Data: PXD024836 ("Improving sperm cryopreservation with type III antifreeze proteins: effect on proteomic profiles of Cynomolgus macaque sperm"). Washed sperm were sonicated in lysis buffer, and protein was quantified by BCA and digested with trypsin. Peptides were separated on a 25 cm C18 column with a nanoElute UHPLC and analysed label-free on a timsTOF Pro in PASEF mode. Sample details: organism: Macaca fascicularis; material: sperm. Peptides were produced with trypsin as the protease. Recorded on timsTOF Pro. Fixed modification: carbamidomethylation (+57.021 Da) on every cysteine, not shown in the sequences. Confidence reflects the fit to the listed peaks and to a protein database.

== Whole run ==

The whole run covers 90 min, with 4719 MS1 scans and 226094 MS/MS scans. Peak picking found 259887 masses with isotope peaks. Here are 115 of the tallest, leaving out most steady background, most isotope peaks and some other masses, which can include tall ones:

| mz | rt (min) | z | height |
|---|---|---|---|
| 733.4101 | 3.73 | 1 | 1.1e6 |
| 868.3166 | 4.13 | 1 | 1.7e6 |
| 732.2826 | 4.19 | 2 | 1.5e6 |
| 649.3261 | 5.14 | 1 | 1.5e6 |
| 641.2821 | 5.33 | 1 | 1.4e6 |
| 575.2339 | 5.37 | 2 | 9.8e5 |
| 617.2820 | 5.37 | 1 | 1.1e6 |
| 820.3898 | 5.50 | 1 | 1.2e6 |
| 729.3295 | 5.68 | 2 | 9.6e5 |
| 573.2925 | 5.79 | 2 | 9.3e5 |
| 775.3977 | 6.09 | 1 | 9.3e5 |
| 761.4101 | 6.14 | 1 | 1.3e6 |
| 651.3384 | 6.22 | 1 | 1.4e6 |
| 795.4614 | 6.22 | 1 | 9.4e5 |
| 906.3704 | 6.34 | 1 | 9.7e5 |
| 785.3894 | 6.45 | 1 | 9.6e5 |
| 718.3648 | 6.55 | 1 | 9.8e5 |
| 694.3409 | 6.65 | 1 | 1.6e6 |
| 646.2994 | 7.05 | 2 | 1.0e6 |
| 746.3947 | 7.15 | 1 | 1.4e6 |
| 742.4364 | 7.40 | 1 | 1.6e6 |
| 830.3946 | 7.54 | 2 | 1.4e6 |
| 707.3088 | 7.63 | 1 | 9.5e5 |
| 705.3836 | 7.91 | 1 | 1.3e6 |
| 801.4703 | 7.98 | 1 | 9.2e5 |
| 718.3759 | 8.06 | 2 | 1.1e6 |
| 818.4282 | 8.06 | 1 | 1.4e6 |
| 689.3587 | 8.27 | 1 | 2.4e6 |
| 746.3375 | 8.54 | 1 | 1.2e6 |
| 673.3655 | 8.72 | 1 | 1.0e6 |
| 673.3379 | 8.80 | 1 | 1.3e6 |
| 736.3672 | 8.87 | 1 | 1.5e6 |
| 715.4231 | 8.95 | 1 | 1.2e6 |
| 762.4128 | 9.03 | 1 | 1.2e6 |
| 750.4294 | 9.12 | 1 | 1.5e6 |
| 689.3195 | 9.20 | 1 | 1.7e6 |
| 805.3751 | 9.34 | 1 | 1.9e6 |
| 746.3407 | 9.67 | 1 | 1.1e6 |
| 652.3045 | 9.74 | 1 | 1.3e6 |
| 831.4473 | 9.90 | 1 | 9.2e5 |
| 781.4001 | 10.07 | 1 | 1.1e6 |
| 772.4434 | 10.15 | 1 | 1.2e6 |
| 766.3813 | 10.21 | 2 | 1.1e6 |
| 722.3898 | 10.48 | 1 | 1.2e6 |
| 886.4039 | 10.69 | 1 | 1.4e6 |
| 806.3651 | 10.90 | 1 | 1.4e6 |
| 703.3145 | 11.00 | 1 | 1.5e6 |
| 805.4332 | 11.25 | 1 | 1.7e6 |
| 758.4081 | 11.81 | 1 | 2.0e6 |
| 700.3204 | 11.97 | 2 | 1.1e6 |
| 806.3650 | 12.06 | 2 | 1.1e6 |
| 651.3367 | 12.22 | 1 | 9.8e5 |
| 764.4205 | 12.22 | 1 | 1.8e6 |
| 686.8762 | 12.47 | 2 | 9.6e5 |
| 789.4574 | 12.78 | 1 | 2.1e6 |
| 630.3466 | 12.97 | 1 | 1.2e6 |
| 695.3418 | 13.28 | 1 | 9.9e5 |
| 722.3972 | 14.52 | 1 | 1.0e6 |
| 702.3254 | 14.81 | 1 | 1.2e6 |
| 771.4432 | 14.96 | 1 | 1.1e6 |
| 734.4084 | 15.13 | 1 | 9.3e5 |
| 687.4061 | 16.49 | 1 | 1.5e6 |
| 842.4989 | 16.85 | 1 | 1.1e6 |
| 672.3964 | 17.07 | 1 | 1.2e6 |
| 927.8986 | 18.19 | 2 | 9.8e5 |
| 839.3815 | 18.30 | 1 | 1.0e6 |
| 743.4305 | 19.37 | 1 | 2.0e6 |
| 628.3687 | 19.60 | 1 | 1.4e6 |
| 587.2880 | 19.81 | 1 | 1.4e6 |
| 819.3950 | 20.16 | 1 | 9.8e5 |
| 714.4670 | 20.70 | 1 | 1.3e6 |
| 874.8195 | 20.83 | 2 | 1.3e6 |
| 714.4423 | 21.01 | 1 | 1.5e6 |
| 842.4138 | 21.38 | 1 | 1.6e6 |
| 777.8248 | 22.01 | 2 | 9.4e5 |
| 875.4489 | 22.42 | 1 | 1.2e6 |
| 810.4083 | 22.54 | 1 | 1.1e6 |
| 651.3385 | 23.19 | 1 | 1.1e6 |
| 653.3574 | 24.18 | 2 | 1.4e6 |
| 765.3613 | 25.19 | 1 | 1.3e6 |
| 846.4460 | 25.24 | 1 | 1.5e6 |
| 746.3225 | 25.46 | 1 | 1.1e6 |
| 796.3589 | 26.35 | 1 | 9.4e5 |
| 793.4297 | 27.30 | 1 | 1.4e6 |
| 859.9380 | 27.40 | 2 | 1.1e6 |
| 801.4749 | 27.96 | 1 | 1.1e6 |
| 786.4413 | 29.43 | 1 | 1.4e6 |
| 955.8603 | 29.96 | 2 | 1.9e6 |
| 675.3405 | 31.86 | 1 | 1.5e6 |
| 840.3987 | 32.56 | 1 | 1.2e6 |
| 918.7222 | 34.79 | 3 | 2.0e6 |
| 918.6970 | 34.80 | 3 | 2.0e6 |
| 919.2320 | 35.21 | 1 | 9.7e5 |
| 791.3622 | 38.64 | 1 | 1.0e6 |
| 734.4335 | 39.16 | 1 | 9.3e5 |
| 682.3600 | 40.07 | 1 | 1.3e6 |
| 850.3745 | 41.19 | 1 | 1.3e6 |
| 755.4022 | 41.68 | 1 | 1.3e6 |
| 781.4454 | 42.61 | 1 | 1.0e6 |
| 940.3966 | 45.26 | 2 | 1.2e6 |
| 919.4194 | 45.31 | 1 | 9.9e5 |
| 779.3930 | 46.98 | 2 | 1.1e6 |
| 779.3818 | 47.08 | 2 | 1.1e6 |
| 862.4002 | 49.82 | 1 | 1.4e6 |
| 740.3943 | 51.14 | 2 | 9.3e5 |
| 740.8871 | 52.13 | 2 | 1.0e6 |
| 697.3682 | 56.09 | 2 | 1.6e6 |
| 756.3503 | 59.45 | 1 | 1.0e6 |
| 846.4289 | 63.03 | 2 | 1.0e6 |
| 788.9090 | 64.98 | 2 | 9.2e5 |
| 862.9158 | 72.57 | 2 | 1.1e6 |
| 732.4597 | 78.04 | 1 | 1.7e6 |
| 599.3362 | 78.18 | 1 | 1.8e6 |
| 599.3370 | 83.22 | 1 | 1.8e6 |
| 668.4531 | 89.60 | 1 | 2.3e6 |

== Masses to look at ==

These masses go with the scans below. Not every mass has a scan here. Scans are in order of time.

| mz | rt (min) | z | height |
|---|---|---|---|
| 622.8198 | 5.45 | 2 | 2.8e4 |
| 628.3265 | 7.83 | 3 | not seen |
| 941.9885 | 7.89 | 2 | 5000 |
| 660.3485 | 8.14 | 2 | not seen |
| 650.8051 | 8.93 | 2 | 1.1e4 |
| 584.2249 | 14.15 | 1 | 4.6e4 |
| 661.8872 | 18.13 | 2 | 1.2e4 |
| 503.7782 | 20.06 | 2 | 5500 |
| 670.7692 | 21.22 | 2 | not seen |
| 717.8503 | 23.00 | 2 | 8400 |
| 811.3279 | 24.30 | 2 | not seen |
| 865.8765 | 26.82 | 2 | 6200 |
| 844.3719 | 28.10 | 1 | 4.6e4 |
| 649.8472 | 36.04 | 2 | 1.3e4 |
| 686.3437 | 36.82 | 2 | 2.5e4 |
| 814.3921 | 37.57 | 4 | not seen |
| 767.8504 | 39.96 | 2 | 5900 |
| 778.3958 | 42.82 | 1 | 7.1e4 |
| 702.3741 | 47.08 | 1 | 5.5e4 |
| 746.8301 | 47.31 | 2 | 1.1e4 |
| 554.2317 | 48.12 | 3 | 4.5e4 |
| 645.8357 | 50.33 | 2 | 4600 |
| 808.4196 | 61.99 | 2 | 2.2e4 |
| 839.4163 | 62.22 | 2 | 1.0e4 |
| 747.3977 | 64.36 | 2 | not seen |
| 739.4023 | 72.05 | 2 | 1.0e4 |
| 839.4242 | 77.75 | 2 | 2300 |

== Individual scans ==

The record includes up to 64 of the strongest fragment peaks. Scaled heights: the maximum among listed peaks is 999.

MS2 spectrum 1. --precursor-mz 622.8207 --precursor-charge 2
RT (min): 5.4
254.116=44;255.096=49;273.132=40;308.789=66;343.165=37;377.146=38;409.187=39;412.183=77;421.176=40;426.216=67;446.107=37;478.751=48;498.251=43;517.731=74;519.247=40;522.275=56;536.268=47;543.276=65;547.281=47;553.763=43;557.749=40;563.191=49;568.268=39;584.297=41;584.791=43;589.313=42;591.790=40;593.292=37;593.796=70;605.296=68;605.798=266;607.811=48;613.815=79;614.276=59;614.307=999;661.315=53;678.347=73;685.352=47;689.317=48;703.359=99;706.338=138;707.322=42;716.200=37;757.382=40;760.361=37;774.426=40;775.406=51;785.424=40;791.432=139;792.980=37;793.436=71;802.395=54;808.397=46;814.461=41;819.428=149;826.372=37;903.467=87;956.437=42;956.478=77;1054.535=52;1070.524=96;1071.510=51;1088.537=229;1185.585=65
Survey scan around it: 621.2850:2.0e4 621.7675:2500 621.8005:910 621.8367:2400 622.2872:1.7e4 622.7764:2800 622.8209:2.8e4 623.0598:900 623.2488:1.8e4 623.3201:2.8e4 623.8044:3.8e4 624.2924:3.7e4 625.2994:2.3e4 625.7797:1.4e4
Peak annotations: {"y3": 426.216, "y9": 1088.537, "b3": 343.165, "b5": 543.276, "b6": 706.338, "b7": 819.428, "b8": 956.478, "b8++": 478.751, "b9": 1070.524, "y3-NH3": 409.187, "y4-NH3": 522.275, "y9-NH3": 1071.510, "b4-H2O": 412.183, "b6-NH3": 689.317, "b7-NH3": 802.395, "a6": 678.347, "a7": 791.432, "parent-H2O++": 613.815, "parent-NH3++": 614.307}
Ranked matches:
* RGESIYLHNR - firm

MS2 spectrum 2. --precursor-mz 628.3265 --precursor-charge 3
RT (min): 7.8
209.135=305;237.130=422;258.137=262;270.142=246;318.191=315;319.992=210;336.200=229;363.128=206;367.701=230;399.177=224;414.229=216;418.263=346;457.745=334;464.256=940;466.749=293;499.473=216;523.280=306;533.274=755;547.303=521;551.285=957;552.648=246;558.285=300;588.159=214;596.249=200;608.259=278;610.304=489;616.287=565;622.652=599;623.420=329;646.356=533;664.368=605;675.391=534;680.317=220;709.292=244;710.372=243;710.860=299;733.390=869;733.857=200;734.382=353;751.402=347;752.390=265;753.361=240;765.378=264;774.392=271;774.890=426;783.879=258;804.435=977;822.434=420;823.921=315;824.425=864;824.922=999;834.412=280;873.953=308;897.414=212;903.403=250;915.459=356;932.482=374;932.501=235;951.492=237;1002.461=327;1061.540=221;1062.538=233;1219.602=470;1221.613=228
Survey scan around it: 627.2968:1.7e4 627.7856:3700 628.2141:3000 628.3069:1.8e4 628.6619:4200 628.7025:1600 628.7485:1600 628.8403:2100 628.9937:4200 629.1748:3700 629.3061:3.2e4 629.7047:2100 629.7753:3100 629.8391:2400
Peak annotations: {"y4": 418.263, "y5": 547.303, "y6": 675.391, "y7": 804.435, "y8": 932.501, "y8++": 466.749, "y9": 1061.540, "y11": 1219.602, "y11++": 610.304, "y13++": 710.372, "y14++": 774.392, "y15++": 823.921, "b2": 237.130, "b3": 336.200, "b4": 464.256, "b5": 551.285, "b6": 664.368, "b7": 751.402, "b8": 822.434, "b9": 951.492, "b14++": 783.879, "y8-NH3": 915.459, "y8-H2O++": 457.745, "y10-NH3++": 558.285, "y14-H2O++": 765.378, "b3-H2O": 318.191, "b5-H2O": 533.274, "b6-H2O": 646.356, "b7-H2O": 733.390, "b7-NH3": 734.382, "b14-H2O++": 774.890, "b15-H2O++": 824.425, "b15-NH3++": 824.922, "a2": 209.135, "parent-NH3+++": 622.652, "internal VVQS": 414.229, "y9 13C": 1062.538}
Ranked matches:
* HVVQSISAEQEKETVAK - firm

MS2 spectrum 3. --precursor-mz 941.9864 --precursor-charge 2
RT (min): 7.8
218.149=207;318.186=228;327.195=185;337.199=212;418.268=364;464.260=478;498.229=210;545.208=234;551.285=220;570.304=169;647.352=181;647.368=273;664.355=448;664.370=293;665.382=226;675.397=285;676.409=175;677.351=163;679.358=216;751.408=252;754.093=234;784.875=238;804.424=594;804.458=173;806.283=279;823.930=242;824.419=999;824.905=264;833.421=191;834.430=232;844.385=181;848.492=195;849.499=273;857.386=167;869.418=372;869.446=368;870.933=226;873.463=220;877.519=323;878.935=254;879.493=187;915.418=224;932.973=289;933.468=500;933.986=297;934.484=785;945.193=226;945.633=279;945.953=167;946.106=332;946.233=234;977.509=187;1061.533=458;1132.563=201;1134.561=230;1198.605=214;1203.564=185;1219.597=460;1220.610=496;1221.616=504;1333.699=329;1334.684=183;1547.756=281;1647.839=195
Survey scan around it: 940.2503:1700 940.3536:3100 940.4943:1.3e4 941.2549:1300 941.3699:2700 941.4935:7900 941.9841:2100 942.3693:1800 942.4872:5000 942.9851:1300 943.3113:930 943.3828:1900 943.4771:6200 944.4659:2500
Same neutral mass as scan 2, at another charge and at about the same time. The peaks in common include that scan's b5, b6, b7, y4, y6, y9, y11 and y15++.
Peak annotations: {"y2": 218.149, "y4": 418.268, "y6": 675.397, "y7": 804.458, "y9": 1061.533, "y10": 1132.563, "y11": 1219.597, "y14": 1547.756, "y15++": 823.930, "y16++": 873.463, "b4": 464.260, "b5": 551.285, "b6": 664.370, "b7": 751.408, "b15++": 833.421, "b3-H2O": 318.186, "b6-NH3": 647.352, "b8-H2O": 804.424, "b15-H2O": 1647.839, "b15-H2O++": 824.419, "b15-NH3++": 824.905, "parent-H2O++": 932.973, "parent-NH3++": 933.468, "y11 13C": 1220.610, "y11 13C2": 1221.616}
Ranked matches:
* HVVQSISAEQEKETVAK - firm

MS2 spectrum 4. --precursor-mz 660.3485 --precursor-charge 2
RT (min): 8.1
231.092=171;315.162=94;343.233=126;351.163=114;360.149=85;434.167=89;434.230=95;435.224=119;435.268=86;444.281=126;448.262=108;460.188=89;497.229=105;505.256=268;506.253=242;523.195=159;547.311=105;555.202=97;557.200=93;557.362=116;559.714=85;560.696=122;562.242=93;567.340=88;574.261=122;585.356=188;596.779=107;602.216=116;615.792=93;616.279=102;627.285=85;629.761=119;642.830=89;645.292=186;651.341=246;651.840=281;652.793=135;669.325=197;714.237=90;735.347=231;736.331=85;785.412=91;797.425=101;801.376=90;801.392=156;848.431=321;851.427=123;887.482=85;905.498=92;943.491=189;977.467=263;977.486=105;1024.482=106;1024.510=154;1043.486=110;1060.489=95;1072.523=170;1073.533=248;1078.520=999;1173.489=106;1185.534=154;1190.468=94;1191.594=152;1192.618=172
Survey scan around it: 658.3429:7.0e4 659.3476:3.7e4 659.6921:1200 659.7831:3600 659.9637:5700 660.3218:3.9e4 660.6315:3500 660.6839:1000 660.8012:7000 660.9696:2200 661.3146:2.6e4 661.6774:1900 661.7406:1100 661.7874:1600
Peak annotations: {"y4": 434.230, "y5": 505.256, "y7": 735.347, "y8": 848.431, "y9": 977.486, "y10": 1078.520, "y11": 1191.594, "b3": 343.233, "b5": 585.356, "b9": 943.491, "y6-H2O": 616.279, "y10-H2O": 1060.489, "b5-H2O": 567.340, "b7-H2O": 797.425, "b8-NH3++": 435.224, "a5": 557.362, "parent-H2O++": 651.341, "parent-NH3++": 651.840}
Ranked matches:
* KITELTEAGETK - firm

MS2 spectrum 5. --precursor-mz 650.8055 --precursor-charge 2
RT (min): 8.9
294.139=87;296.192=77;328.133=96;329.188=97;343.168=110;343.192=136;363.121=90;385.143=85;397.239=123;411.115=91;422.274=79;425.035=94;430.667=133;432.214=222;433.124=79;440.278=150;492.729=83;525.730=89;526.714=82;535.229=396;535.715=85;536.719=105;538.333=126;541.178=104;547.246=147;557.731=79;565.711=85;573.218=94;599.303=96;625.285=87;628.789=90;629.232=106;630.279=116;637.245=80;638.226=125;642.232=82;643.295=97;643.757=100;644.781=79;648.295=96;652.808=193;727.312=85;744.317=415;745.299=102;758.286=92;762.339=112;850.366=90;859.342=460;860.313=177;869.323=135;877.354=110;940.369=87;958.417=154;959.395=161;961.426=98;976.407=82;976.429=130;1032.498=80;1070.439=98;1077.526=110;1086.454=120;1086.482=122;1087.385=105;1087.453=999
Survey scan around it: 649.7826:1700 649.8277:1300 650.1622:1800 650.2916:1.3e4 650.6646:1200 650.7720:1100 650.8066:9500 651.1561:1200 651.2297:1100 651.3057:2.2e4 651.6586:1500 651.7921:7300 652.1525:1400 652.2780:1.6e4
Peak annotations: none
Ranked matches: no reliable match

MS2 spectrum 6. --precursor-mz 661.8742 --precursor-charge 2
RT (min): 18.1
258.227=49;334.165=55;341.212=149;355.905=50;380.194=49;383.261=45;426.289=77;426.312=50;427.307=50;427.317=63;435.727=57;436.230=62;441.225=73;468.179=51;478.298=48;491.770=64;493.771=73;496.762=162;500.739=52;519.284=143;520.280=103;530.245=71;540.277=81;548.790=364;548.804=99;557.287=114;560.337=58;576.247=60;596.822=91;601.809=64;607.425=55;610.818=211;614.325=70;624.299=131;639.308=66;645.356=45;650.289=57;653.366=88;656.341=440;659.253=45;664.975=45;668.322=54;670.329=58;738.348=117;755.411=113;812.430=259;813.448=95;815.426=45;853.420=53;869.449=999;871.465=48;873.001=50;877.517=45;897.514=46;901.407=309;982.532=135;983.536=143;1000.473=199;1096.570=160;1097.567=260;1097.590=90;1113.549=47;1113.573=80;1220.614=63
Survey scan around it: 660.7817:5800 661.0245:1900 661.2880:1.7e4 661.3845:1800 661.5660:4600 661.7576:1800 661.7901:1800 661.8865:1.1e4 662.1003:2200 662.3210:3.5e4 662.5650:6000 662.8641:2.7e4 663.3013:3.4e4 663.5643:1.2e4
Peak annotations: {"y5": 519.284, "y6": 656.341, "y7": 755.411, "y8": 812.430, "y9": 869.449, "y10": 982.532, "y10++": 491.770, "y11": 1096.570, "y11++": 548.790, "b3": 341.212, "y6-NH3": 639.308, "y11-NH3++": 540.277, "y12-NH3++": 596.822, "parent-NH3++": 653.366, "y10 13C": 983.536}
Ranked matches:
* ILNLGGVHTTAAR - firm

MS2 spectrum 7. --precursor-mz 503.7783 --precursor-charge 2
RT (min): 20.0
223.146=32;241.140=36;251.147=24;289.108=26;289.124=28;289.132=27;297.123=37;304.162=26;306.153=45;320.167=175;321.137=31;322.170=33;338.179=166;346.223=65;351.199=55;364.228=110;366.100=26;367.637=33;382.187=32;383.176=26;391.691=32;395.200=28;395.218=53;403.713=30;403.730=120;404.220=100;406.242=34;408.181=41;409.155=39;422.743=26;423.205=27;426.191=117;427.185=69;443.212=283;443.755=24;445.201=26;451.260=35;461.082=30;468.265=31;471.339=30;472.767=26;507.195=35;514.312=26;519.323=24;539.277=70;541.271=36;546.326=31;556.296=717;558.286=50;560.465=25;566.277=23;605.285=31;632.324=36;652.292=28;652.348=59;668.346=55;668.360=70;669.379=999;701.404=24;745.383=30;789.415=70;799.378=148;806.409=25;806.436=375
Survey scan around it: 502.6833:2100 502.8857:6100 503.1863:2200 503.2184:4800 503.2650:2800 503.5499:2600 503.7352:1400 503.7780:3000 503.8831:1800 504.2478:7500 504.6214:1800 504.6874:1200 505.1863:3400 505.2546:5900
Peak annotations: {"y2": 306.153, "y3": 443.212, "y4": 556.296, "y5": 669.379, "y6": 806.436, "b3": 338.179, "b4": 451.260, "b6": 701.404, "b6++": 351.199, "y2-NH3": 289.132, "y3-NH3": 426.191, "y4-NH3": 539.277, "y5-NH3": 652.348, "y6-NH3": 789.415, "b3-H2O": 320.167, "b5-H2O": 546.326, "internal IH": 251.147, "internal IHL": 364.228, "internal IHM": 382.187}
Ranked matches:
* SIHLIHMR - tentative
* SLHLIHMR - tentative
The sequence fits with Ile and with Leu.

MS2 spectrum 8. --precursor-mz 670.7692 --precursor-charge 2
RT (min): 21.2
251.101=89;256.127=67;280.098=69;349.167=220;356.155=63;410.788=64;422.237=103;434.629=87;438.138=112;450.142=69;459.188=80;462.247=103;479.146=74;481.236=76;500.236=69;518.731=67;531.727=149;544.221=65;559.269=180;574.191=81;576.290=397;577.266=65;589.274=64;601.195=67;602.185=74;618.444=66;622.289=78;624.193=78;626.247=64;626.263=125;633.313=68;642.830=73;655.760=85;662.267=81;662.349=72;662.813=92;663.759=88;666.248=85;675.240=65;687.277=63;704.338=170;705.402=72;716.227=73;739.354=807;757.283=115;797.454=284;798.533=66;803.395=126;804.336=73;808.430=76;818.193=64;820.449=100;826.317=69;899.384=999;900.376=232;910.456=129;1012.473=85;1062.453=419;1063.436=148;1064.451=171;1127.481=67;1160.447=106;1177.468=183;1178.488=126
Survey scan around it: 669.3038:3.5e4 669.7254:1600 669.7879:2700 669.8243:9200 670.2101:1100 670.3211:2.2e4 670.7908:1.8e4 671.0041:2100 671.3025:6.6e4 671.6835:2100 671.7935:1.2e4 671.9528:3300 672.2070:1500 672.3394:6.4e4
Peak annotations: {"y3": 349.167, "y4": 462.247, "y5": 576.290, "y6": 739.354, "y7": 899.384, "y8": 1062.453, "y8++": 531.727, "y9": 1177.468, "b4": 602.185, "y5-NH3": 559.269, "y9-NH3": 1160.447, "a2": 251.101, "a4": 574.191, "internal CYN": 438.138}
Ranked matches:
* YDYCYNIDSK - firm

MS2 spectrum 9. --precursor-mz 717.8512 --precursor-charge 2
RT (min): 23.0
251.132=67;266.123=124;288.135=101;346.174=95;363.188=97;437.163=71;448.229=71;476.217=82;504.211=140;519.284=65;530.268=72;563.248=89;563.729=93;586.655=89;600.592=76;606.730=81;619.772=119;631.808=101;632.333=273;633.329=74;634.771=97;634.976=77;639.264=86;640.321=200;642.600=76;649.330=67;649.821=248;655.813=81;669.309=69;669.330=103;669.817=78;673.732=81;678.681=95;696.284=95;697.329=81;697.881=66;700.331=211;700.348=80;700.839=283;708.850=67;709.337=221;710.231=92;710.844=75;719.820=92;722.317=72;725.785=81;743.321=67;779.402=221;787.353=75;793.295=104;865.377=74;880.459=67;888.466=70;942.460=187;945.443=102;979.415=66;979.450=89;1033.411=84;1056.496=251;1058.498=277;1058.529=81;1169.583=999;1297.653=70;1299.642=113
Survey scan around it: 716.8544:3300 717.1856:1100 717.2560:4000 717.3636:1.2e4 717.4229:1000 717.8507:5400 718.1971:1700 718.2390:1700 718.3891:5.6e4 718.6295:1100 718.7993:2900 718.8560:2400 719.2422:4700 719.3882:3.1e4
Peak annotations: {"y5": 632.333, "y6": 779.402, "y7": 942.460, "y8": 1056.496, "y9": 1169.583, "y10": 1297.653, "y10++": 649.330, "b2": 266.123, "y10-H2O++": 640.321, "b4-NH3": 476.217, "parent-H2O++": 708.850, "parent-NH3++": 709.337}
Ranked matches:
* HQLNYFLSQER - firm

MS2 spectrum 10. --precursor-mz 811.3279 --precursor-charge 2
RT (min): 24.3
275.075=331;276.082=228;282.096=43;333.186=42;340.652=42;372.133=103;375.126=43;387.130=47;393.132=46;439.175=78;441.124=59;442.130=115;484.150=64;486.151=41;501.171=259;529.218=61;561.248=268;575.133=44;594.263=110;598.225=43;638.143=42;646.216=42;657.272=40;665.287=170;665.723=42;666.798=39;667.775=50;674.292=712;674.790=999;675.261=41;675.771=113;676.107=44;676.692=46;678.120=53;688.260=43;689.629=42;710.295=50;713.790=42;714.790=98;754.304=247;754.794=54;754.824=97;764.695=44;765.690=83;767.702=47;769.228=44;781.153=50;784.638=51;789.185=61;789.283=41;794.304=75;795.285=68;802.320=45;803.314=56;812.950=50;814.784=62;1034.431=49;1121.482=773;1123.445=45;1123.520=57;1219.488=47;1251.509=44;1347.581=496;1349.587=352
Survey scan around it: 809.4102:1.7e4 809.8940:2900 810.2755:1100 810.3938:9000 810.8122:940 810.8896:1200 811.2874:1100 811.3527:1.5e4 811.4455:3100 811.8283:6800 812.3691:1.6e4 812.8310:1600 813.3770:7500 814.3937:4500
Peak annotations: {"y2": 333.186, "y4": 594.263, "y9": 1121.482, "y9++": 561.248, "y11": 1347.581, "y11++": 674.292, "y12++": 754.304, "b2": 275.075, "b3": 372.133, "b4": 501.171, "b5": 598.225, "y11-H2O++": 665.287, "b4-NH3": 484.150, "b7-H2O": 794.304, "b7-NH3": 795.285, "parent-H2O++": 802.320, "internal CPE": 387.130, "internal PEPD": 439.175, "y11++ 13C": 674.790}
Ranked matches:
* NCPEPDVTDCTWK - firm

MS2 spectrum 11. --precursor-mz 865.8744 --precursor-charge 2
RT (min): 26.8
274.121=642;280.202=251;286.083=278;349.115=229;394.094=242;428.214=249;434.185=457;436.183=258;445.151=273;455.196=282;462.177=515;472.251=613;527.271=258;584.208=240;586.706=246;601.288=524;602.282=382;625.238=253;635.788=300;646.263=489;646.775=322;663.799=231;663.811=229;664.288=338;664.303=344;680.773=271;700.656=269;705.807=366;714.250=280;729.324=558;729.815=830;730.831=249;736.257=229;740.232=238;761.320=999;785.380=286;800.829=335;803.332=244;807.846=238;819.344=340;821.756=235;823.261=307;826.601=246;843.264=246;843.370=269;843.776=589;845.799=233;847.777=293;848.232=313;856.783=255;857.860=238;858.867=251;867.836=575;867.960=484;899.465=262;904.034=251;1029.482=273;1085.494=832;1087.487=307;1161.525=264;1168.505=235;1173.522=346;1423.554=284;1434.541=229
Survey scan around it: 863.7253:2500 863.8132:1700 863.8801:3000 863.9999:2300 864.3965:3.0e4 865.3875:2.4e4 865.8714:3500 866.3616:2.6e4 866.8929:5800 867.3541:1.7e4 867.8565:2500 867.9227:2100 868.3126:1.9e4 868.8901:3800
Peak annotations: {"y4": 472.251, "y5": 601.288, "y6": 761.320, "y9": 1085.494, "y12++": 663.811, "y13++": 729.324, "b2": 274.121, "b4": 462.177, "b6": 646.263, "y14-NH3++": 800.829, "a4": 434.185}
Ranked matches:
* LCMGPSPNLCEPNNK - firm

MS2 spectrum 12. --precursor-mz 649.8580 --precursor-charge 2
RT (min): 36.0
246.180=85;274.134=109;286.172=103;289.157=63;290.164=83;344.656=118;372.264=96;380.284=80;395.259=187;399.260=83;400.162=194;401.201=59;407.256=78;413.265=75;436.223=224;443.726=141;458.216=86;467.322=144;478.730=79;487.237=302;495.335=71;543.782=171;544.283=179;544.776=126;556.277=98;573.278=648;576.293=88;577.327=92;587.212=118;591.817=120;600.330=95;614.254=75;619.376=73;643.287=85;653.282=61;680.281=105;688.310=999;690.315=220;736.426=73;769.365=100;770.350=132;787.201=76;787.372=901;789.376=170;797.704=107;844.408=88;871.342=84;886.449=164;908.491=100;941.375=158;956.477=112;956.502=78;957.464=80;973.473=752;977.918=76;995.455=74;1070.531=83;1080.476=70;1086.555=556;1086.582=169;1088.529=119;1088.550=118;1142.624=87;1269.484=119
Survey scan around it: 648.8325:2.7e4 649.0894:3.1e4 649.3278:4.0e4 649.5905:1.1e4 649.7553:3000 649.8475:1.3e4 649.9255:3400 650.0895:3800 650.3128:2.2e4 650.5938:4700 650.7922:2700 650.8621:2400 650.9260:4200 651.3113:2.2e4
Peak annotations: {"y2": 289.157, "y3": 436.223, "y4": 573.278, "y5": 688.310, "y5++": 344.656, "y6": 787.372, "y7": 886.449, "y7++": 443.726, "y8": 973.473, "y8++": 487.237, "y9": 1086.582, "y9++": 543.782, "y10++": 600.330, "b4": 413.265, "y6-H2O": 769.365, "y6-NH3": 770.350, "y8-NH3": 956.477, "y8-NH3++": 478.730, "y10-NH3++": 591.817, "b4-H2O": 395.259, "internal SVV": 286.172, "internal SVVD": 401.201, "y9++ 13C": 544.283}
Ranked matches:
* VLLSVVDHFNR - firm

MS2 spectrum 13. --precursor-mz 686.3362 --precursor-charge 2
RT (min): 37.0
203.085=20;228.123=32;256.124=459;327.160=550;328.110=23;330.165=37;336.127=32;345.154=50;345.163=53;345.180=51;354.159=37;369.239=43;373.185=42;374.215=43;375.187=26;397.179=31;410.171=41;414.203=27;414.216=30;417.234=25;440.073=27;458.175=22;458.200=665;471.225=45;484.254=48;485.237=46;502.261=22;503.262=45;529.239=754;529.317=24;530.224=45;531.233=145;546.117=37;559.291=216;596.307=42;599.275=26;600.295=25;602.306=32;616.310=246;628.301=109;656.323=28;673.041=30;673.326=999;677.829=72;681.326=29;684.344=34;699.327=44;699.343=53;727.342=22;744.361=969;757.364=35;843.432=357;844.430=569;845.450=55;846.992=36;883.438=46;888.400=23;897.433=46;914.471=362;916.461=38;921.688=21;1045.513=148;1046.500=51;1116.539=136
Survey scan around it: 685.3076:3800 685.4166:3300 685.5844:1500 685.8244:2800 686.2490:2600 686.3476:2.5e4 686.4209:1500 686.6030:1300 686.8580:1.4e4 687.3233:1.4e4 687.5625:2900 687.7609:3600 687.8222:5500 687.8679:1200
Peak annotations: {"y4": 374.215, "y6": 502.261, "y7": 559.291, "y8": 616.310, "y9": 673.326, "y10": 744.361, "y11": 843.432, "y12": 914.471, "y13": 1045.513, "y14": 1116.539, "b3": 256.124, "b4": 327.160, "b5": 458.200, "b6": 529.239, "b7": 628.301, "b8": 699.343, "y6-NH3": 485.237, "y8-NH3": 599.275, "y10-NH3": 727.342, "y12-NH3": 897.433, "b8-H2O": 681.326, "parent-NH3++": 677.829, "internal AAAM": 345.154, "internal AMAV": 373.185}
Ranked matches:
* [Acetyl]-AAAAMAVAGGGGAGAAR - firm

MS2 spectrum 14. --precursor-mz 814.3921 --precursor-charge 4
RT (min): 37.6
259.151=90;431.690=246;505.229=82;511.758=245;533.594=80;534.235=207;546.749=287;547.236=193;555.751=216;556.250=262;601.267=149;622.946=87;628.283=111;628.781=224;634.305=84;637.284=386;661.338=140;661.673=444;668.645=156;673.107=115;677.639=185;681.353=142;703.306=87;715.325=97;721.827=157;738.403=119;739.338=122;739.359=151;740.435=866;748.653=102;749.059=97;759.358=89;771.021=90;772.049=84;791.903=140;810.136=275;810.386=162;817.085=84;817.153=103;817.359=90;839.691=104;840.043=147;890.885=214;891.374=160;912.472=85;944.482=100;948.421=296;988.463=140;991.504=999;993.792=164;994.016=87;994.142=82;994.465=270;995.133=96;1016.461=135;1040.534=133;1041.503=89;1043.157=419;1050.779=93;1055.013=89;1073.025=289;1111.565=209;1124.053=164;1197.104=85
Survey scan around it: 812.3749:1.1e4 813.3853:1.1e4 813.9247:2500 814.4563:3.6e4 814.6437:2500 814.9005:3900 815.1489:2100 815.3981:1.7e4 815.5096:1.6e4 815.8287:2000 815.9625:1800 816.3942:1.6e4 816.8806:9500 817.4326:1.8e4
Peak annotations: {"y6": 740.435, "y8": 912.472, "y9": 1040.534, "y10": 1111.565, "y12++": 681.353, "y18++": 991.504, "y18+++": 661.338, "y19++": 1073.025, "y21++": 1197.104, "y26+++": 993.792, "b7++": 431.690, "b8++": 505.229, "b9++": 555.751, "b10++": 637.284, "b15++": 890.885, "b17+++": 677.639, "b18+++": 715.325, "y9-H2O++": 511.758, "b9-H2O++": 546.749, "b9-NH3++": 547.236, "b10-H2O++": 628.283, "b10-NH3++": 628.781, "parent-NH3++++": 810.136, "b9++ 13C": 556.250, "parent-NH3++++ 13C": 810.386}
Ranked matches:
* KFTSTCHFTYPASHDLHLAQGDPNQLLR - good

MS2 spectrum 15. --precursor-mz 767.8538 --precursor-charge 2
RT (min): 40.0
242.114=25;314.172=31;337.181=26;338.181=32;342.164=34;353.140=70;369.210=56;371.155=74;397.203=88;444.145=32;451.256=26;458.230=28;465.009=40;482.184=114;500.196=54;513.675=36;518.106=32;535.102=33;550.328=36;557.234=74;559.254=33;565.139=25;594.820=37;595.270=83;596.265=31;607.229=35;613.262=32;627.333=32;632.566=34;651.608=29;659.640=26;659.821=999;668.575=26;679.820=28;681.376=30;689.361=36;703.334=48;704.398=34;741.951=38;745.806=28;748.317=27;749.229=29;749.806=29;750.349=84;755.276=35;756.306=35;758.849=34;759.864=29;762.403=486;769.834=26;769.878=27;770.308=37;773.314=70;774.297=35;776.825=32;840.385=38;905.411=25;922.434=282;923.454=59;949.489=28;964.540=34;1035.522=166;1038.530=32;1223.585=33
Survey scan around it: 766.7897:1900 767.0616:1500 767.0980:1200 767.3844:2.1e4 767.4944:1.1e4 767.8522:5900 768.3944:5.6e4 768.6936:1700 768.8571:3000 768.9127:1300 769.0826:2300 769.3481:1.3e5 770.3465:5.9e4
Peak annotations: {"y2": 338.181, "y3": 451.256, "y4": 550.328, "y6": 762.403, "y7": 922.434, "y8": 1035.522, "y11++": 659.821, "y12++": 703.334, "b4": 371.155, "b5": 500.196, "b7": 773.314, "y7-NH3": 905.411, "b4-H2O": 353.140, "b5-H2O": 482.184, "b6-H2O": 595.270, "parent-H2O++": 758.849, "internal PGEL": 397.203, "internal PGELC": 557.234}
Ranked matches:
* ESPGELCPDVLYR - firm

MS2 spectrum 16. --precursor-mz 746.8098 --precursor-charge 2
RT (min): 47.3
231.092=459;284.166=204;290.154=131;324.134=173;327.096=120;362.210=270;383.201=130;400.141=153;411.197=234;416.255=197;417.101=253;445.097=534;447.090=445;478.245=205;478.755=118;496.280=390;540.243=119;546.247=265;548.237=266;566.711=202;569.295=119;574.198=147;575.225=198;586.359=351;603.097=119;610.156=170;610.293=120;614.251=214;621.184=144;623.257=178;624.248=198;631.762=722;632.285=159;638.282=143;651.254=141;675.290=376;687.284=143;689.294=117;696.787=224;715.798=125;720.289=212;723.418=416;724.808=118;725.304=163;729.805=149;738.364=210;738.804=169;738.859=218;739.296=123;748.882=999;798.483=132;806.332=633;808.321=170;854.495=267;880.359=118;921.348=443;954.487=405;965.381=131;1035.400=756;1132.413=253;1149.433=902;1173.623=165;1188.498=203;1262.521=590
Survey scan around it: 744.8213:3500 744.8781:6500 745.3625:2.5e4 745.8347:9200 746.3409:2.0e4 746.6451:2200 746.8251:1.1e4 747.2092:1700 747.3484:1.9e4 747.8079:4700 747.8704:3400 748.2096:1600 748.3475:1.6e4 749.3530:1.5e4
Peak annotations: {"y2": 284.166, "y4": 546.247, "y5": 675.290, "y6": 806.332, "y7": 921.348, "y8": 1035.400, "y9": 1149.433, "y9++": 575.225, "y10": 1262.521, "y10++": 631.762, "b2": 231.092, "b6": 687.284, "y9-NH3": 1132.413, "y9-NH3++": 566.711, "y10-NH3++": 623.257, "internal MMH": 400.141}
Ranked matches:
* TELNNDMEMMHK - firm

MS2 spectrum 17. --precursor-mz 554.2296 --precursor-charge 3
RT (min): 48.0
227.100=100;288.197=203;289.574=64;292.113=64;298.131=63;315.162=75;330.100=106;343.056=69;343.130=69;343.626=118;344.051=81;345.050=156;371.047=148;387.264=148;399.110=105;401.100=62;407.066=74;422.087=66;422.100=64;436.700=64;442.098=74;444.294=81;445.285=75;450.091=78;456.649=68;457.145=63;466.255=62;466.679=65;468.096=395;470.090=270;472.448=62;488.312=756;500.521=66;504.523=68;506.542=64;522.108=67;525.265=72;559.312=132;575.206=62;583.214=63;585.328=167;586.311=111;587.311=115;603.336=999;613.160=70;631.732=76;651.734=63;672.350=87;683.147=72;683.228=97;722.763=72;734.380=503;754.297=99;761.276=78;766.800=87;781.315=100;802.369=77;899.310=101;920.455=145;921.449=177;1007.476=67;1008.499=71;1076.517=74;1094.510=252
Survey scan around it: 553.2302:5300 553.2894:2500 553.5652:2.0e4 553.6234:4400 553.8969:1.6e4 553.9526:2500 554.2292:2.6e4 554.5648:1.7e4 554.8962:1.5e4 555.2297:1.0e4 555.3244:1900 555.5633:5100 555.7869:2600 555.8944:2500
Peak annotations: none
Ranked matches: no reliable match

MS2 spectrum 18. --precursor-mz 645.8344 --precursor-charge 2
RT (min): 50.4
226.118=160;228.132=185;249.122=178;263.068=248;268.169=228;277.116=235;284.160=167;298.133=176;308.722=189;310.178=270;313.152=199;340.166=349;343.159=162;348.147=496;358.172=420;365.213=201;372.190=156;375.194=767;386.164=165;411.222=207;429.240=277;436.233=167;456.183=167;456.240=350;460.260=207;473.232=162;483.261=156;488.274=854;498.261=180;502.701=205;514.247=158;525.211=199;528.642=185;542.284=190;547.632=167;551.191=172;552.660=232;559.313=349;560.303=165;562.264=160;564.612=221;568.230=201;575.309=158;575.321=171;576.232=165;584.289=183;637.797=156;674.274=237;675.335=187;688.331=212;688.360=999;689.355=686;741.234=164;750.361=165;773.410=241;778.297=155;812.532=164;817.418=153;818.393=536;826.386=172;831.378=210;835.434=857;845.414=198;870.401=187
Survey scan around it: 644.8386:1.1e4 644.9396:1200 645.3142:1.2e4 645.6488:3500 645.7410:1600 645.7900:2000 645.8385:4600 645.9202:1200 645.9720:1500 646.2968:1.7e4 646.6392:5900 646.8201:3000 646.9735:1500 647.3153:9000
Peak annotations: {"y3": 375.194, "y4": 488.274, "y5": 559.313, "y6": 688.360, "y7": 835.434, "b3": 343.159, "b4": 456.240, "y3-NH3": 358.172, "y5-NH3": 542.284, "y7-H2O": 817.418, "y7-NH3": 818.393}
Ranked matches:
* LDNLFEALNNK - firm

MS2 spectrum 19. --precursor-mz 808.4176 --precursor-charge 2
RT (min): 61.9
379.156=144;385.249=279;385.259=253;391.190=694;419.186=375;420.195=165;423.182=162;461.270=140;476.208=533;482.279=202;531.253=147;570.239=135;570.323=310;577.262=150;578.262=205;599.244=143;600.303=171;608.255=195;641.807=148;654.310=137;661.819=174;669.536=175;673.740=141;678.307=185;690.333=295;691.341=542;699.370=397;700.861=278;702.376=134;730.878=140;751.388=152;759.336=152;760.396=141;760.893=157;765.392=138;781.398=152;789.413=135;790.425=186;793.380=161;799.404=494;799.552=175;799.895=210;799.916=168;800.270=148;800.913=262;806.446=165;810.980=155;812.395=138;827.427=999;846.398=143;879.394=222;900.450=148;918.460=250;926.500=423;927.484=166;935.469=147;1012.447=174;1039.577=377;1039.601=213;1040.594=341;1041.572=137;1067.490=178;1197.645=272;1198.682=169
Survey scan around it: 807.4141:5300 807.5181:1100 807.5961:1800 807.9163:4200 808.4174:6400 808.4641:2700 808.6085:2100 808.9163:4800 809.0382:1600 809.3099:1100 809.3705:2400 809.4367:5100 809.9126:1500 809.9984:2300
Peak annotations: {"y3": 385.259, "y6": 570.323, "y7": 699.370, "y8": 827.427, "y9": 926.500, "y10": 1039.601, "y12": 1197.645, "b4": 419.186, "b5": 476.208, "b6": 577.262, "b7": 690.333, "b8": 789.413, "y14-NH3++": 700.861, "y15-NH3++": 751.388, "b9-NH3": 900.450, "parent-H2O++": 799.404, "parent-NH3++": 799.916, "internal TGYG": 379.156}
Ranked matches:
* PTGYGTLVQEGGAPIR - good

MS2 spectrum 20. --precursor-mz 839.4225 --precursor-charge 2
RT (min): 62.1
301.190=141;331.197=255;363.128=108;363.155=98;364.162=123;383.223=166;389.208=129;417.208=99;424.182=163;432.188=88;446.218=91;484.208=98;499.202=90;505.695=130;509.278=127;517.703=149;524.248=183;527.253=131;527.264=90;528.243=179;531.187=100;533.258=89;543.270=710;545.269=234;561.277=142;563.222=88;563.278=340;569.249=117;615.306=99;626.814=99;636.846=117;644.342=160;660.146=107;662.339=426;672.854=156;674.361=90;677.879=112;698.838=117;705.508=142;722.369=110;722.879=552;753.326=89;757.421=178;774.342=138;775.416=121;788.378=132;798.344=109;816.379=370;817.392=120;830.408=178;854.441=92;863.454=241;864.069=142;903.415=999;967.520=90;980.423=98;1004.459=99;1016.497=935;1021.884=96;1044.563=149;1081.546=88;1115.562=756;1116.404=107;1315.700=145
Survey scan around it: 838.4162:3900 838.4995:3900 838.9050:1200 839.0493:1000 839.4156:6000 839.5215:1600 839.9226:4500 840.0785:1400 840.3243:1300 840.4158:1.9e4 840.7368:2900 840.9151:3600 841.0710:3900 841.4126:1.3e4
Peak annotations: {"y3": 331.197, "y4": 446.218, "y5": 543.270, "y7": 816.379, "y8": 903.415, "y9": 1016.497, "y10": 1115.562, "y13++": 722.369, "b3": 363.155, "b5": 563.278, "b6": 662.339, "b7": 775.416, "b4-H2O": 432.188, "b5-H2O": 545.269, "b6-H2O": 644.342, "b7-H2O": 757.421, "b9-H2O": 1004.459, "parent-H2O++": 830.408}
Ranked matches:
* SFQSLVLSCLPDPSK - firm

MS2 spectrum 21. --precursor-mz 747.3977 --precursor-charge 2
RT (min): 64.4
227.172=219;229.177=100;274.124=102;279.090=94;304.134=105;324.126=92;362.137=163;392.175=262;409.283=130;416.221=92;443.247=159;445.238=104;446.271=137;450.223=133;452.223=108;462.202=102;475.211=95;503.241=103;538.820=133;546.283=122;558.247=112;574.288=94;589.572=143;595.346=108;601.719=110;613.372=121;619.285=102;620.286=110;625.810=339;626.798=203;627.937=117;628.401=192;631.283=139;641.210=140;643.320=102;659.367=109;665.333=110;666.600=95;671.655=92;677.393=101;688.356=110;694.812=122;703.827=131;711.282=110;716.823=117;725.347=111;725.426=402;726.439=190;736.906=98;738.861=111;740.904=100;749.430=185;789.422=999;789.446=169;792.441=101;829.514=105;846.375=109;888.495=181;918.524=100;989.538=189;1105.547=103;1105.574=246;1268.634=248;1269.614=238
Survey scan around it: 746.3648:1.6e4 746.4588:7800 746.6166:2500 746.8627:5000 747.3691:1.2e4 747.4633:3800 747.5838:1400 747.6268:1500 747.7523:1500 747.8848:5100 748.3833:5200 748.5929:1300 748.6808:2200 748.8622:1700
Peak annotations: {"y3": 446.271, "y6": 789.422, "y7": 888.495, "y8": 989.538, "b2": 227.172, "y6-CH4SO": 725.426, "y10-NH3++": 625.810, "internal LYD": 392.175, "internal PVM[Oxidation]WL": 643.320}
Ranked matches:
* ILYDTVPVM[Oxidation]WLK - fair

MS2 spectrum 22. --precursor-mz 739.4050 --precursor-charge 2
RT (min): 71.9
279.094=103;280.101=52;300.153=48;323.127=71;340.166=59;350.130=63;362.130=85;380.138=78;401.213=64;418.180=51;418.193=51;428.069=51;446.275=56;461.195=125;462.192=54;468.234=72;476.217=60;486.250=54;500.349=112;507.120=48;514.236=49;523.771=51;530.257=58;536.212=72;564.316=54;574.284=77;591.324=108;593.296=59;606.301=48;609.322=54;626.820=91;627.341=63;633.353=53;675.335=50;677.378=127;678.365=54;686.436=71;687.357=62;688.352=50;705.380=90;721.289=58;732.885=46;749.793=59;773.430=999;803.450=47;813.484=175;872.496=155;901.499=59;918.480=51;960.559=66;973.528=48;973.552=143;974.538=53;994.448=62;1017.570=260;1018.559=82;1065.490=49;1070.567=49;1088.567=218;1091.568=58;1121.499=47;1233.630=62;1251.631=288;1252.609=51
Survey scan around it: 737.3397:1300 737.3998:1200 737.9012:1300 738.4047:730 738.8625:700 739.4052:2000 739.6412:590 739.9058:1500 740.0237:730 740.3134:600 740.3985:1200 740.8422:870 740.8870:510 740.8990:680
Peak annotations: {"y3": 446.275, "y6": 773.430, "y7": 872.496, "y8": 973.552, "y9": 1088.567, "y10": 1251.631, "b5": 606.301, "b6": 705.380, "b8": 901.499, "y9-H2O": 1070.567, "y10-H2O": 1233.630, "b6-H2O": 687.357, "a6": 677.378}
Ranked matches:
* ILYDTVPVMWLK - firm

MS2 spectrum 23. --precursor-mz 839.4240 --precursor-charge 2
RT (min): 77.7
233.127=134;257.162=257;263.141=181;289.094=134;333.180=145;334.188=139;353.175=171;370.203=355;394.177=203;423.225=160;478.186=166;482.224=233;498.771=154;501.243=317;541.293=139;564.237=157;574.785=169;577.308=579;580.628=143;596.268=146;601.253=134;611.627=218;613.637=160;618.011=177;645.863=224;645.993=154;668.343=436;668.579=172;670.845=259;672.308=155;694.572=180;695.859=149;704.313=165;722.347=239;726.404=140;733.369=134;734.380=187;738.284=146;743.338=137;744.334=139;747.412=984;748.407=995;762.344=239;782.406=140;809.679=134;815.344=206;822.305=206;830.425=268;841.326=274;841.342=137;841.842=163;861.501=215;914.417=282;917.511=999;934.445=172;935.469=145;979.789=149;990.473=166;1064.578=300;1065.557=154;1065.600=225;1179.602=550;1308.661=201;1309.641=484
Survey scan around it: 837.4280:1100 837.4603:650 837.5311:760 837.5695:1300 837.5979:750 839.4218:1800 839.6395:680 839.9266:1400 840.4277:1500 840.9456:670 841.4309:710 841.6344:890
Peak annotations: {"y3": 333.180, "y5": 577.308, "y7": 747.412, "y9": 917.511, "y10": 1064.578, "y11": 1179.602, "y12": 1308.661, "y15++": 782.406, "b4": 370.203, "y13-NH3++": 695.859, "b4-NH3": 353.175, "b5-NH3": 482.224, "b6-H2O": 596.268, "b7-H2O": 743.338, "b9-NH3": 914.417, "parent-H2O++": 830.425}
Ranked matches:
* NVGVEDFGLGLLMASR - good

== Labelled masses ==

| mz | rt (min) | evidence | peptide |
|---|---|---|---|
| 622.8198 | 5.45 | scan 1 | RGESIYLHNR |
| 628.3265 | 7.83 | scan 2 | HVVQSISAEQEKETVAK |
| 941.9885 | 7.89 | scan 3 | HVVQSISAEQEKETVAK |
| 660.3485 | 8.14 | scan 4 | KITELTEAGETK |
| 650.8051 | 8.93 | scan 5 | unlabelled |
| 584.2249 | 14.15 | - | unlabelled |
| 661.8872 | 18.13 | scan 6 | ILNLGGVHTTAAR |
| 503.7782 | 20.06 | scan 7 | SIHLIHMR (I or L uncertain) |
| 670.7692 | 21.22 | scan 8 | YDYCYNIDSK |
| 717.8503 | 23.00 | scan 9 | HQLNYFLSQER |
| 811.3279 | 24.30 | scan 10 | NCPEPDVTDCTWK |
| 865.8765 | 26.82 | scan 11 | LCMGPSPNLCEPNNK |
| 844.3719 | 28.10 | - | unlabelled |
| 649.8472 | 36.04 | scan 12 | VLLSVVDHFNR |
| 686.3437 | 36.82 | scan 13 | [Acetyl]-AAAAMAVAGGGGAGAAR |
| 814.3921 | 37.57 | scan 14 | KFTSTCHFTYPASHDLHLAQGDPNQLLR |
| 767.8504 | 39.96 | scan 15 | ESPGELCPDVLYR |
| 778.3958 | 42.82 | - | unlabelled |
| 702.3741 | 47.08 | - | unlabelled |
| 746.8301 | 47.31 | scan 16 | TELNNDMEMMHK |
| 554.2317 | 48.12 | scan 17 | unlabelled |
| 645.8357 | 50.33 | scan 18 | LDNLFEALNNK |
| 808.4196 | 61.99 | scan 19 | PTGYGTLVQEGGAPIR |
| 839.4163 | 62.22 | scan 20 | SFQSLVLSCLPDPSK |
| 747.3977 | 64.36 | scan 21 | ILYDTVPVM[Oxidation]WLK (uncertain) |
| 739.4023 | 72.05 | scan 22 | ILYDTVPVMWLK |
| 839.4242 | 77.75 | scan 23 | NVGVEDFGLGLLMASR |